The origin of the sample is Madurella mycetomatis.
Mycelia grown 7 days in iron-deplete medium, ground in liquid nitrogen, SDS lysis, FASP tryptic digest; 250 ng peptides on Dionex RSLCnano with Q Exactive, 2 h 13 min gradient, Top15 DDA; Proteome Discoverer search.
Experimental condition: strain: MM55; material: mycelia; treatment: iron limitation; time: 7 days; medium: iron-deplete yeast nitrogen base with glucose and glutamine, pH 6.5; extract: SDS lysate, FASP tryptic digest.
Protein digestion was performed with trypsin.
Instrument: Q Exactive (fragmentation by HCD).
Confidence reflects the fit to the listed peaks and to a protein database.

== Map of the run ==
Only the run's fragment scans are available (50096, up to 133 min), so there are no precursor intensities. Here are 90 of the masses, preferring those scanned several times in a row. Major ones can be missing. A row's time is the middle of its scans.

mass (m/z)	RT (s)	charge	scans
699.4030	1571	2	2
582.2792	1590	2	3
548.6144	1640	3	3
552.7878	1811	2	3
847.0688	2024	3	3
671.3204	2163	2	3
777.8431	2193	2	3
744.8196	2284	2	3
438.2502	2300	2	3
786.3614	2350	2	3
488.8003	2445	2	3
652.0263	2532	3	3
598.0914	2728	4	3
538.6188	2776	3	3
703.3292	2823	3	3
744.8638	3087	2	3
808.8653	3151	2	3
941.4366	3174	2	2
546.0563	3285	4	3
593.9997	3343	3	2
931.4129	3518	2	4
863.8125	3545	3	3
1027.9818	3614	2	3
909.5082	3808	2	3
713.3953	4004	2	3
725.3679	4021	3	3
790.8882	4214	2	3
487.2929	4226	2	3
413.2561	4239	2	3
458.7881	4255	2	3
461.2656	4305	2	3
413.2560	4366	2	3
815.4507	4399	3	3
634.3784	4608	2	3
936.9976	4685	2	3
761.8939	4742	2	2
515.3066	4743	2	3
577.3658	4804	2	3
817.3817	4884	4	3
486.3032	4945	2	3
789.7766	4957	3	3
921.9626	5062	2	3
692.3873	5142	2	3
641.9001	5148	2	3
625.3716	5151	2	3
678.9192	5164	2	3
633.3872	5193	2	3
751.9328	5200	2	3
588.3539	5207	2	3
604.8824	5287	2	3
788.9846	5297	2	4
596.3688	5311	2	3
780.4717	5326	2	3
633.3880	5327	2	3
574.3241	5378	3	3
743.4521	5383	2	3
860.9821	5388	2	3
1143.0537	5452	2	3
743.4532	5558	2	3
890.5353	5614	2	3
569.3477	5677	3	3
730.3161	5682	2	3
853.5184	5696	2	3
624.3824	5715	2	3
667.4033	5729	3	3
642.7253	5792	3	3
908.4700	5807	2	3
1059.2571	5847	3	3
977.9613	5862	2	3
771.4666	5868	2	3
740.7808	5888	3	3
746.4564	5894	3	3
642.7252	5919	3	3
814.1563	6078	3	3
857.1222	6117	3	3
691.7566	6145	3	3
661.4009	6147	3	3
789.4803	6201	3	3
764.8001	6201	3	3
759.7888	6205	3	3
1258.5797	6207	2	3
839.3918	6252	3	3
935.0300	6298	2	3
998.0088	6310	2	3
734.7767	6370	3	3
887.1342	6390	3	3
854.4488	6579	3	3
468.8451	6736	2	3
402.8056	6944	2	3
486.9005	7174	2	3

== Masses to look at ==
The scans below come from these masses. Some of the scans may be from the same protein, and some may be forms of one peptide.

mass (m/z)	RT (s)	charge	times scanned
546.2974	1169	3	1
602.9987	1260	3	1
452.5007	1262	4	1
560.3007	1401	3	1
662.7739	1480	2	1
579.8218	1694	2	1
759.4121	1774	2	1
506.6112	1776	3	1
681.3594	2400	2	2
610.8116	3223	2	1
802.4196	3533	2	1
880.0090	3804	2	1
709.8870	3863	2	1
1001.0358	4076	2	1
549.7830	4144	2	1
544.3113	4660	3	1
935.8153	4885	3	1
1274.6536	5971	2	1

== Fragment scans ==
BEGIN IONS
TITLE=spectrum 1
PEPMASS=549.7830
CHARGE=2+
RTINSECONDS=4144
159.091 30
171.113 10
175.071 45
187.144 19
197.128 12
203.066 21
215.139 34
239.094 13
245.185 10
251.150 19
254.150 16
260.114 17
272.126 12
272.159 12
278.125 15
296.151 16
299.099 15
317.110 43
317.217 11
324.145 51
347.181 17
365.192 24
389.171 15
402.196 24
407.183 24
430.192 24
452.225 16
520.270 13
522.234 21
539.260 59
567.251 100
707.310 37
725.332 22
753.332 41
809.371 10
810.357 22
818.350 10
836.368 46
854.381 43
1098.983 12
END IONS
Likeliest peptide: DSNIHWTIL - 99%
From: Triosephosphate isomerase (MMYC01_206675, A0A175VY52)
Peaks accounted for:
* 159.091 = immonium W
* 175.071 = a2
* 187.144 = internal TI-CO
* 197.128 = internal TI-H2O
* 203.066 = b2
* 215.139 = internal TI
* 245.185 = y2
* 251.150 = internal IH
* 296.151 = internal HW-CO
* 299.099 = b3-H2O
* 317.110 = b3
* 324.145 = internal HW
* 365.192 = internal NIH
* 402.196 = a4
* 430.192 = b4
* 452.225 = internal SNIH
* 539.260 = a5
* 567.251 = b5
* 725.332 = a6
* 753.332 = b6
* 836.368 = b7-H2O
* 854.381 = b7

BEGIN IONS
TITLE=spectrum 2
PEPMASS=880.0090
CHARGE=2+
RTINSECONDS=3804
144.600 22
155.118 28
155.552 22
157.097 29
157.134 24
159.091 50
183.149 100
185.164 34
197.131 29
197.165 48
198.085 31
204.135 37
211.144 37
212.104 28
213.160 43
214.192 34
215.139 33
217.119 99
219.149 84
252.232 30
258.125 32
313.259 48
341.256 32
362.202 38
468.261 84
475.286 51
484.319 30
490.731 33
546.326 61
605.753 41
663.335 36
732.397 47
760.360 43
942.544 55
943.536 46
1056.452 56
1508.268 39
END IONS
Likeliest peptide: KIVIAYEPIWAIGTGK - 90%
From: Triosephosphate isomerase (MMYC01_206675, A0A175VY52)
Peaks accounted for:
* 159.091 = immonium W
* 204.135 = y2
* 214.192 = a2
* 313.259 = a3
* 341.256 = b3
* 362.202 = y4
* 468.261 = internal PIWA
* 475.286 = y5
* 546.326 = y6
* 732.397 = y7
* 942.544 = y9

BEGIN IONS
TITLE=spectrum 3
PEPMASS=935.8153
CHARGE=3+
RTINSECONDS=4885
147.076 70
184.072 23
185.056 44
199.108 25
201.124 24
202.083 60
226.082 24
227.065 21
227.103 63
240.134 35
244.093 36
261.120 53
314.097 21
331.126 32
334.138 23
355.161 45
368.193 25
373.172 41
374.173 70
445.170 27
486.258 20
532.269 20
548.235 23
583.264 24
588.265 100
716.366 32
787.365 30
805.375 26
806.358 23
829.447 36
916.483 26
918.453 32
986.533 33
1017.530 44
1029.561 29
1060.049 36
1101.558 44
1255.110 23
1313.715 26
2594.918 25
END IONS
Likeliest peptide: EKDIDGFLVGGASLKPEFVDIINSNQ - 90%
From: Triosephosphate isomerase (MMYC01_206675, A0A175VY52)
Peaks accounted for:
* 147.076 = y1
* 240.134 = b2-H2O
* 244.093 = y2-NH3
* 261.120 = y2
* 331.126 = y3-NH3
* 355.161 = b3-H2O
* 373.172 = b3
* 374.173 = internal PEF
* 445.170 = y4-NH3
* 486.258 = b4
* 588.265 = internal PEFVD
* 787.365 = b7-H2O
* 805.375 = b7
* 918.453 = b8
* 1017.530 = b9

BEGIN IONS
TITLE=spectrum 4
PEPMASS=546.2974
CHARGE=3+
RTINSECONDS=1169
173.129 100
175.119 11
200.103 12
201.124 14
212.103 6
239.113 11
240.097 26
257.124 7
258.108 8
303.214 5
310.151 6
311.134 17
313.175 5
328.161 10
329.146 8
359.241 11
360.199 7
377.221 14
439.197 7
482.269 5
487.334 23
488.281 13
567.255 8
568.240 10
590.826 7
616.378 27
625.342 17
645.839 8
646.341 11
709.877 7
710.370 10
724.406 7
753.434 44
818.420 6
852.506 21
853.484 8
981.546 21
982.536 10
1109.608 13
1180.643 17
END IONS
Likeliest peptide: TVQQAQEVHEAIRK - 99%
From: Triosephosphate isomerase (MMYC01_206675, A0A175VY52)
Peaks accounted for:
* 173.129 = a2
* 200.103 = internal QA
* 201.124 = b2
* 240.097 = internal QE-H2O
* 257.124 = internal QQ
* 258.108 = internal QE
* 303.214 = y2
* 311.134 = internal AQE-H2O
* 328.161 = internal QQA
* 329.146 = internal AQE
* 377.221 = y6++
* 482.269 = y8-H2O++
* 487.334 = y4
* 590.826 = y10++
* 616.378 = y5
* 646.341 = y11-NH3++
* 709.877 = y12-H2O++
* 710.370 = y12-NH3++
* 753.434 = y6
* 852.506 = y7
* 981.546 = y8
* 1109.608 = y9
* 1180.643 = y10

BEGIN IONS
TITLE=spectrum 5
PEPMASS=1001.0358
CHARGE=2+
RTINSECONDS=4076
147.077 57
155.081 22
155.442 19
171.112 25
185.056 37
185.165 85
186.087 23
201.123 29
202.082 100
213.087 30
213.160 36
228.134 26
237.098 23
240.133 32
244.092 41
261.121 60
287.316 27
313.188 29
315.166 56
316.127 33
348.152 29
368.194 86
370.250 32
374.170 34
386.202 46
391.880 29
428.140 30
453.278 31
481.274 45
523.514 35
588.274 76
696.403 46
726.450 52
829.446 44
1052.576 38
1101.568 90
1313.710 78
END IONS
Compared with scan 3, the neutral mass is about 804.37 Da lighter. The peaks in common include scan 3's y1 and y2. Moved by the same mass: scan 3's b9 to 213.160 (b2 here).
Likeliest peptide: LVGGASLKPEFVDIINSNQ - 90%
From: Triosephosphate isomerase (MMYC01_206675, A0A175VY52)
Peaks accounted for:
* 147.077 = y1
* 185.165 = a2
* 186.087 = internal GGA
* 213.160 = b2
* 244.092 = y2-NH3
* 261.121 = y2
* 315.166 = internal INS
* 316.127 = internal NSN
* 348.152 = y3
* 374.170 = internal PEF
* 726.450 = b8
* 1313.710 = b13

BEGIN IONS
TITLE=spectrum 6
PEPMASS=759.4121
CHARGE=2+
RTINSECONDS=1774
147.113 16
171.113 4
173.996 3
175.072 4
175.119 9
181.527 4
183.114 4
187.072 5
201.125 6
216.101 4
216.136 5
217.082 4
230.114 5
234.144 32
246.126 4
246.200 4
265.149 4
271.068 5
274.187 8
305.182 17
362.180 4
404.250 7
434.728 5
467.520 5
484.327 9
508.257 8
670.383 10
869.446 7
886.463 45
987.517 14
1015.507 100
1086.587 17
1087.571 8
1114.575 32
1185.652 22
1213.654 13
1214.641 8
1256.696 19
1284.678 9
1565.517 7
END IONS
Likeliest peptide: RTLLGETDEVVASK - 99%
From: Triosephosphate isomerase (MMYC01_206675, A0A175VY52)
Peaks accounted for:
* 147.113 = y1
* 171.113 = internal LG
* 187.072 = internal GE
* 216.136 = y2-H2O
* 217.082 = internal TD
* 234.144 = y2
* 305.182 = y3
* 404.250 = y4
* 434.728 = b8-H2O++
* 484.327 = b4
* 508.257 = b9++
* 670.383 = b6
* 886.463 = b8
* 987.517 = a9
* 1015.507 = b9
* 1114.575 = b10
* 1284.678 = b12

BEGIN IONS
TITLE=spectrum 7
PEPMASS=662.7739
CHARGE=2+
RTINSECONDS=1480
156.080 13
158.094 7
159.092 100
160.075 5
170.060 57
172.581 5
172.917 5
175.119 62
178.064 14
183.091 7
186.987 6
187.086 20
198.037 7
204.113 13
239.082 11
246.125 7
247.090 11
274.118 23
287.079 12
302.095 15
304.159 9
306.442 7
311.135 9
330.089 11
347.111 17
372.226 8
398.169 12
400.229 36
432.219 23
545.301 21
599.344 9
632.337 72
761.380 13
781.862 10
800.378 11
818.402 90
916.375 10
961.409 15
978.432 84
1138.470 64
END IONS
Likeliest peptide: WC[Carbamidomethyl]C[Carbamidomethyl]GESLQER - 99%
From: Triosephosphate isomerase (MMYC01_206675, A0A175VY52)
Peaks accounted for:
* 158.094 = y1-NH3
* 159.092 = immonium W
* 175.119 = y1
* 304.159 = y2
* 347.111 = b2
* 432.219 = y3
* 545.301 = y4
* 632.337 = y5
* 761.380 = y6
* 800.378 = y7-H2O
* 818.402 = y7
* 961.409 = y8-NH3
* 978.432 = y8
* 1138.470 = y9

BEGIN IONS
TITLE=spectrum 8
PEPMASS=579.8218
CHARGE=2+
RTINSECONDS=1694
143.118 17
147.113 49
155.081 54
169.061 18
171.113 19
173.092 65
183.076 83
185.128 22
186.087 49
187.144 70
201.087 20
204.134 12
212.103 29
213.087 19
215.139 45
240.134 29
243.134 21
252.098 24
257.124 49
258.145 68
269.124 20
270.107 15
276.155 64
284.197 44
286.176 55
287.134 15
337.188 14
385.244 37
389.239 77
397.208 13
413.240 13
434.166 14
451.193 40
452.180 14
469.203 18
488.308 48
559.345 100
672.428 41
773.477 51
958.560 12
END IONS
Likeliest peptide: EAGQTIAVIEK - 99%
From: Triosephosphate isomerase (MMYC01_206675, A0A175VY52)
Peaks accounted for:
* 143.118 = internal AV-CO
* 147.113 = y1
* 171.113 = internal AV
* 173.092 = a2
* 183.076 = b2-H2O
* 185.128 = internal IA
* 186.087 = internal GQ
* 187.144 = internal TI-CO
* 201.087 = b2
* 215.139 = internal TI
* 243.134 = internal IE
* 257.124 = internal AGQ
* 258.145 = y2-H2O
* 269.124 = internal GQT-H2O
* 276.155 = y2
* 284.197 = internal IAV
* 286.176 = internal TIA
* 287.134 = internal GQT
* 385.244 = internal TIAV
* 389.239 = y3
* 413.240 = internal AVIE
* 469.203 = b5-H2O
* 488.308 = y4
* 559.345 = y5
* 672.428 = y6
* 773.477 = y7
* 958.560 = y9

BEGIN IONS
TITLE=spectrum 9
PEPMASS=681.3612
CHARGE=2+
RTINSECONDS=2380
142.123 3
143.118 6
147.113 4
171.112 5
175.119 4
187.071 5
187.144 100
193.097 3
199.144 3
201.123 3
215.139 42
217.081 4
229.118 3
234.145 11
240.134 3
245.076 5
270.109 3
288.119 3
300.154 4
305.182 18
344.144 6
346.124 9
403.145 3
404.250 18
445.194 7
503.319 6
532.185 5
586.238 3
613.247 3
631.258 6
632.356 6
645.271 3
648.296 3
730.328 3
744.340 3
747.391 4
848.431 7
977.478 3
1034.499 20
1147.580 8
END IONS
Compared with scan 6, this peptide measures about 156.10 Da lighter. Shared peaks include that scan's y1, y2, y3 and y4.
Likeliest peptide: TLLGETDEVVASK - 99%
From: Triosephosphate isomerase (MMYC01_206675, A0A175VY52)
Peaks accounted for:
* 143.118 = internal LG-CO
* 147.113 = y1
* 171.112 = internal LG
* 187.071 = internal GE
* 187.144 = a2
* 199.144 = internal VV
* 201.123 = internal EV-CO
* 215.139 = b2
* 217.081 = internal TD
* 229.118 = internal EV
* 234.145 = y2
* 245.076 = internal DE
* 270.109 = internal GET-H2O
* 288.119 = internal GET
* 300.154 = internal LGE
* 305.182 = y3
* 344.144 = internal DEV
* 346.124 = internal ETD
* 403.145 = internal GETD
* 404.250 = y4
* 445.194 = internal TDEV
* 503.319 = y5
* 632.356 = y6
* 747.391 = y7
* 848.431 = y8
* 977.478 = y9
* 1034.499 = y10
* 1147.580 = y11

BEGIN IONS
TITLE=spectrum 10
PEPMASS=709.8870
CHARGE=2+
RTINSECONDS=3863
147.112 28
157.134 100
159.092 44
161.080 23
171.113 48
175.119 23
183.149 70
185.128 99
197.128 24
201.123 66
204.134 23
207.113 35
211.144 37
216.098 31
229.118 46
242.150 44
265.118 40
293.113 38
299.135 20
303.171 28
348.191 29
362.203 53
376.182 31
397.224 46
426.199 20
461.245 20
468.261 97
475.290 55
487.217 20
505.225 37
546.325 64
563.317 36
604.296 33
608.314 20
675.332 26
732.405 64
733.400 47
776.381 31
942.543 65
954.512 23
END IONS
Against scan 2, the neutral mass is about 340.24 Da lighter. The peaks in common include that scan's y2, y4, y5, y6, y7 and y9.
Likeliest peptide: IAYEPIWAIGTGK - 99%
From: Triosephosphate isomerase (MMYC01_206675, A0A175VY52)
Peaks accounted for:
* 147.112 = y1
* 157.134 = a2
* 159.092 = immonium W
* 185.128 = b2
* 204.134 = y2
* 216.098 = internal GTG
* 242.150 = internal AIG
* 348.191 = b3
* 362.203 = y4
* 397.224 = internal PIW
* 468.261 = internal PIWA
* 475.290 = y5
* 546.325 = y6
* 732.405 = y7
* 942.543 = y9

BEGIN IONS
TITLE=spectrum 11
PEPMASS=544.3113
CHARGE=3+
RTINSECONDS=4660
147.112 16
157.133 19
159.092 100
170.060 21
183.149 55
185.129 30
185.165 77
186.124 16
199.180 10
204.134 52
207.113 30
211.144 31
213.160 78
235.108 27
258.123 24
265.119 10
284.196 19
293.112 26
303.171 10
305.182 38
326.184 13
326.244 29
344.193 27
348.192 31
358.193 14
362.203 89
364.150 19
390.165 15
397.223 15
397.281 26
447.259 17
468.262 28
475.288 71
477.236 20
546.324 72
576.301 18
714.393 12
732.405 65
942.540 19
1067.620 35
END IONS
Relative to scan 2, this peptide measures about 128.09 Da lighter. Shared peaks include that scan's y2, y4, y5, y6, y7 and y9. Shifted by that mass: scan 2's b3 to 213.160 (b2 here).
Likeliest peptide: IVIAYEPIWAIGTGK - 99%
From: Triosephosphate isomerase (MMYC01_206675, A0A175VY52)
Peaks accounted for:
* 147.112 = y1
* 157.133 = internal IA-CO
* 159.092 = immonium W
* 183.149 = internal PI-CO
* 185.129 = internal IA
* 185.165 = a2
* 186.124 = y2-H2O
* 204.134 = y2
* 207.113 = internal AY-CO
* 211.144 = internal PI
* 213.160 = b2
* 235.108 = internal AY
* 258.123 = internal WA
* 265.119 = internal YE-CO
* 284.196 = internal VIA
* 293.112 = internal YE
* 305.182 = y3
* 326.244 = b3
* 344.193 = y4-H2O
* 348.192 = internal IAY
* 358.193 = y7-NH3++
* 362.203 = y4
* 364.150 = internal AYE
* 390.165 = internal YEP
* 397.223 = internal PIW
* 397.281 = b4
* 447.259 = internal VIAY
* 468.262 = internal PIWA
* 475.288 = y5
* 477.236 = internal IAYE
* 546.324 = y6
* 714.393 = y7-H2O
* 732.405 = y7
* 942.540 = y9

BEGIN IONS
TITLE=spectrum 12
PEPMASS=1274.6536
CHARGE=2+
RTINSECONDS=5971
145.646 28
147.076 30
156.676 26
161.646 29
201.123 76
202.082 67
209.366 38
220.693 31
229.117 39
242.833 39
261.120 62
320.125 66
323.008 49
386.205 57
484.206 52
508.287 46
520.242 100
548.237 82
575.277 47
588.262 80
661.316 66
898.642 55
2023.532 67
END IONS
Relative to scan 3, the neutral mass is about 257.13 Da lighter. Shared peaks include that scan's y1 and y2. Shifted by that mass: that scan's b7 to 548.237 (b5 here), b8 to 661.316 (b6 here).
Likeliest peptide: DIDGFLVGGASLKPEFVDIINSNQ - 90%
From: Triosephosphate isomerase (MMYC01_206675, A0A175VY52)
Peaks accounted for:
* 147.076 = y1
* 201.123 = a2
* 229.117 = b2
* 261.120 = y2
* 320.125 = internal DGF
* 520.242 = a5
* 548.237 = b5
* 575.277 = y5
* 588.262 = internal PEFVD
* 661.316 = b6

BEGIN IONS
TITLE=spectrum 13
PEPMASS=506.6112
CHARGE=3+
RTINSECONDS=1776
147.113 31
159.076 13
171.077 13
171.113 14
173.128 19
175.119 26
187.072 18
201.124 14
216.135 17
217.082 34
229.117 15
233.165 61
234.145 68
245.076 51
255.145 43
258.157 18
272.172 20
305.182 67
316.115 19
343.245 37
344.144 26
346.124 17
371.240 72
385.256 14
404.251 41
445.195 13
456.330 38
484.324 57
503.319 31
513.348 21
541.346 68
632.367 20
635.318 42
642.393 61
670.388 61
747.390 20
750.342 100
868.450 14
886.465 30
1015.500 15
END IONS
The same neutral mass as scan 6, in a different charge state and at about the same time. The peaks in common include that scan's b4, b6, b8, b9, y1, y2, y3 and y4.
Likeliest peptide: RTLLGETDEVVASK - 99%
From: Triosephosphate isomerase (MMYC01_206675, A0A175VY52)
Peaks accounted for:
* 147.113 = y1
* 159.076 = internal AS
* 171.113 = internal LG
* 187.072 = internal GE
* 201.124 = internal EV-CO
* 216.135 = y2-H2O
* 217.082 = internal TD
* 229.117 = internal EV
* 234.145 = y2
* 245.076 = internal DE
* 258.157 = b2
* 305.182 = y3
* 343.245 = a3
* 344.144 = internal DEV
* 346.124 = internal ETD
* 371.240 = b3
* 404.251 = y4
* 445.195 = internal TDEV
* 456.330 = a4
* 484.324 = b4
* 503.319 = y5
* 513.348 = a5
* 541.346 = b5
* 632.367 = y6
* 642.393 = a6
* 670.388 = b6
* 747.390 = y7
* 868.450 = b8-H2O
* 886.465 = b8
* 1015.500 = b9

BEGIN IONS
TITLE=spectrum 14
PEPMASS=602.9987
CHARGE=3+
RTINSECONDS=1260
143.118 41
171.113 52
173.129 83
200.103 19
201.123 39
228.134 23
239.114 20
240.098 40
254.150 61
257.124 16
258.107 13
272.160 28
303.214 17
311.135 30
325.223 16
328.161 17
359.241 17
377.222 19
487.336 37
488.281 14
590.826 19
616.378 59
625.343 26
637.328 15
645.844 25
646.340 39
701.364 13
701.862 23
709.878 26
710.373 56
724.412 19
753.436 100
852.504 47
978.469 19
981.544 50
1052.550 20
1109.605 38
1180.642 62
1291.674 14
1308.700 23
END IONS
Compared with scan 4, this peptide measures about 170.10 Da heavier. The peaks in common include that scan's y5, y6, y6++, y7, y8, y9, y10 and y10++.
Likeliest peptide: VATVQQAQEVHEAIRK - 99%
From: Triosephosphate isomerase (MMYC01_206675, A0A175VY52)
Peaks accounted for:
* 143.118 = a2
* 171.113 = b2
* 173.129 = internal TV-CO
* 200.103 = internal QA
* 201.123 = internal TV
* 228.134 = internal VQ
* 240.098 = internal QE-H2O
* 254.150 = b3-H2O
* 257.124 = internal QQ
* 258.107 = internal QE
* 272.160 = b3
* 303.214 = y2
* 328.161 = internal QQA
* 377.222 = y6++
* 487.336 = y4
* 590.826 = y10++
* 616.378 = y5
* 645.844 = y11-H2O++
* 646.340 = y11-NH3++
* 709.878 = y12-H2O++
* 710.373 = y12-NH3++
* 753.436 = y6
* 852.504 = y7
* 981.544 = y8
* 1109.605 = y9
* 1180.642 = y10
* 1291.674 = y11-NH3
* 1308.700 = y11

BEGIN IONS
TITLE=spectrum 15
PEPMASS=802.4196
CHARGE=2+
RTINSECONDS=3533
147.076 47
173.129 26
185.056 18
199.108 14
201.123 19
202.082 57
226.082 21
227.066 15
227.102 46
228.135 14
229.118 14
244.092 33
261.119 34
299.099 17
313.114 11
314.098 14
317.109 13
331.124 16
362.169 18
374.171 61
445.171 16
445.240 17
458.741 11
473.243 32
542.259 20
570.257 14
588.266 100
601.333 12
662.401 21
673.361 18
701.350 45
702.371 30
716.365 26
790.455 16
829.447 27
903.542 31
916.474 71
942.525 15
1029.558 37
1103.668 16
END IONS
Against scan 5, this peptide measures about 397.23 Da lighter. Shared peaks include scan 5's y1 and y2. Shifted by that mass: scan 5's b13 to 916.474 (b8 here).
Likeliest peptide: SLKPEFVDIINSNQ - 90%
From: Triosephosphate isomerase (MMYC01_206675, A0A175VY52)
Peaks accounted for:
* 147.076 = y1
* 173.129 = a2
* 201.123 = b2
* 244.092 = y2-NH3
* 261.119 = y2
* 331.124 = y3-NH3
* 362.169 = internal FVD
* 374.171 = internal PEF
* 445.171 = y4-NH3
* 458.741 = b8++
* 588.266 = internal PEFVD
* 701.350 = internal PEFVDI
* 916.474 = b8
* 1029.558 = b9

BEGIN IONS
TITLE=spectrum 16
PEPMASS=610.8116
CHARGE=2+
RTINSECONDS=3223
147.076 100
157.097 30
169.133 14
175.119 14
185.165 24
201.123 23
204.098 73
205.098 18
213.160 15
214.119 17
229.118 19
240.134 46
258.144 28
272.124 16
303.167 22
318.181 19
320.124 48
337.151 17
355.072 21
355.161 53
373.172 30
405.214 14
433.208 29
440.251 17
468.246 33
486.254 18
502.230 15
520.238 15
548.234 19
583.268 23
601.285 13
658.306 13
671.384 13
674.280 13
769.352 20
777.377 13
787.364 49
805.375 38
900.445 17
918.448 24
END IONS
Compared with scan 3, the neutral mass is about 1584.82 Da lighter. The peaks in common include scan 3's b3, b4, b7 and b8.
Likeliest peptide: EKDIDGFLVGGA - 99%
From: Triosephosphate isomerase (MMYC01_206675, A0A175VY52)
Peaks accounted for:
* 147.076 = y2
* 157.097 = internal VG
* 185.165 = internal LV-CO
* 201.123 = internal DI-CO
* 204.098 = y3
* 205.098 = internal GF
* 213.160 = internal LV
* 214.119 = internal VGG
* 229.118 = internal DI
* 240.134 = b2-H2O
* 258.144 = b2
* 303.167 = y4
* 318.181 = internal GFL
* 320.124 = internal DGF
* 355.161 = b3-H2O
* 373.172 = b3
* 433.208 = internal IDGF
* 468.246 = b4-H2O
* 486.254 = b4
* 583.268 = b5-H2O
* 601.285 = b5
* 658.306 = b6
* 777.377 = a7
* 787.364 = b7-H2O
* 805.375 = b7
* 900.445 = b8-H2O
* 918.448 = b8

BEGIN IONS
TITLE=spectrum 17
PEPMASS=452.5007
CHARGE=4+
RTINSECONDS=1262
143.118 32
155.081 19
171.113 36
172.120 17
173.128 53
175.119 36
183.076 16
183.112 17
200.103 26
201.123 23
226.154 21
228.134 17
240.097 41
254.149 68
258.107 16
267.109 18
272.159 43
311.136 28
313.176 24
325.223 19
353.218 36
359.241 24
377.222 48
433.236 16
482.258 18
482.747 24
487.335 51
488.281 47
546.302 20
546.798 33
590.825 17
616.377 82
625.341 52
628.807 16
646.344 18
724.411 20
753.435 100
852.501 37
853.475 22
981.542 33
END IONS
The same neutral mass as scan 14, at another charge and at about the same time. The peaks in common include that scan's b3, y4, y5, y6, y6++, y7, y8 and y10++.
Likeliest peptide: VATVQQAQEVHEAIRK - 99%
From: Triosephosphate isomerase (MMYC01_206675, A0A175VY52)
Peaks accounted for:
* 143.118 = a2
* 171.113 = b2
* 173.128 = internal TV-CO
* 183.112 = internal TV-H2O
* 200.103 = internal QA
* 201.123 = internal TV
* 228.134 = internal VQ
* 240.097 = internal QE-H2O
* 254.149 = b3-H2O
* 258.107 = internal QE
* 267.109 = internal HE
* 272.159 = b3
* 353.218 = b4-H2O
* 377.222 = y6++
* 482.258 = b5-NH3
* 487.335 = y4
* 546.302 = y14+++
* 546.798 = y9-NH3++
* 590.825 = y10++
* 616.377 = y5
* 646.344 = y11-NH3++
* 753.435 = y6
* 852.501 = y7
* 981.542 = y8

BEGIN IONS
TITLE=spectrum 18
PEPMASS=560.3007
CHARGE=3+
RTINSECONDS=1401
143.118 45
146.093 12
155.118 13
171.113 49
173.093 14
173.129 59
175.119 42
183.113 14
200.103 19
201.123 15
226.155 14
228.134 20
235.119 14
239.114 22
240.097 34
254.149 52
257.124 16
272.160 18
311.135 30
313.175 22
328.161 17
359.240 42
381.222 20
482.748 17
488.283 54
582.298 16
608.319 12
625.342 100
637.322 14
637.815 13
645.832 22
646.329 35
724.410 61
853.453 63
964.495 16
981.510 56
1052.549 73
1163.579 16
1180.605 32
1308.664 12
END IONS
Compared with scan 17, this peptide measures about 128.09 Da lighter. The peaks in common include scan 17's b2 and b3. Shifted by that mass, divided by the ion's charge: scan 17's y4 to 359.240 (y3 here), y5 to 488.283 (y4 here), y6 to 625.342 (y5 here), y6++ to 313.175 (y5++ here), y7 to 724.410 (y6 here).
Likeliest peptide: VATVQQAQEVHEAIR - 99%
From: Triosephosphate isomerase (MMYC01_206675, A0A175VY52)
Peaks accounted for:
* 143.118 = a2
* 171.113 = b2
* 173.093 = internal AT
* 173.129 = internal TV-CO
* 175.119 = y1
* 183.113 = internal TV-H2O
* 200.103 = internal QA
* 201.123 = internal TV
* 228.134 = internal VQ
* 254.149 = b3-H2O
* 257.124 = internal QQ
* 272.160 = b3
* 313.175 = y5++
* 328.161 = internal QQA
* 359.240 = y3
* 482.748 = y8-NH3++
* 488.283 = y4
* 582.298 = y10-NH3++
* 608.319 = y5-NH3
* 625.342 = y5
* 645.832 = y11-H2O++
* 646.329 = y11-NH3++
* 724.410 = y6
* 853.453 = y7
* 981.510 = y8
* 1052.549 = y9
* 1163.579 = y10-NH3
* 1180.605 = y10
* 1308.664 = y11

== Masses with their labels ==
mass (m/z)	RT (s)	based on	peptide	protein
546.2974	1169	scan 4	TVQQAQEVHEAIRK	Triosephosphate isomerase (A0A175VY52)
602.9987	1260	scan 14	VATVQQAQEVHEAIRK	Triosephosphate isomerase (A0A175VY52)
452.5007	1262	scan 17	VATVQQAQEVHEAIRK	Triosephosphate isomerase (A0A175VY52)
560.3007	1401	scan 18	VATVQQAQEVHEAIR	Triosephosphate isomerase (A0A175VY52)
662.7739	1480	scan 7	WC[Carbamidomethyl]C[Carbamidomethyl]GESLQER	Triosephosphate isomerase (A0A175VY52)
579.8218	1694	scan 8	EAGQTIAVIEK	Triosephosphate isomerase (A0A175VY52)
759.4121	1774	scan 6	RTLLGETDEVVASK	Triosephosphate isomerase (A0A175VY52)
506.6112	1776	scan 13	RTLLGETDEVVASK	Triosephosphate isomerase (A0A175VY52)
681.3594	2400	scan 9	TLLGETDEVVASK	Triosephosphate isomerase (A0A175VY52)
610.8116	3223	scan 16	EKDIDGFLVGGA	Triosephosphate isomerase (A0A175VY52)
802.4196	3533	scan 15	SLKPEFVDIINSNQ	Triosephosphate isomerase (A0A175VY52)
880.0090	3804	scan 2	KIVIAYEPIWAIGTGK	Triosephosphate isomerase (A0A175VY52)
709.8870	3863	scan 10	IAYEPIWAIGTGK	Triosephosphate isomerase (A0A175VY52)
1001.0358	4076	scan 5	LVGGASLKPEFVDIINSNQ	Triosephosphate isomerase (A0A175VY52)
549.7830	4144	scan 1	DSNIHWTIL	Triosephosphate isomerase (A0A175VY52)
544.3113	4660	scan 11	IVIAYEPIWAIGTGK	Triosephosphate isomerase (A0A175VY52)
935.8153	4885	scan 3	EKDIDGFLVGGASLKPEFVDIINSNQ	Triosephosphate isomerase (A0A175VY52)
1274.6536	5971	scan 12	DIDGFLVGGASLKPEFVDIINSNQ	Triosephosphate isomerase (A0A175VY52)

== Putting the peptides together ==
- Scans 1, 2, 3, 4, 5, 6, 7, 8, 9, 10, 11, 12, 13, 14, 15, 16, 17 and 18: 16 peptides of Triosephosphate isomerase (MMYC01_206675, A0A175VY52). These scans cover residues 85-93, 99-112, 125-145, 161-192 and 225-250 of its 250 residues.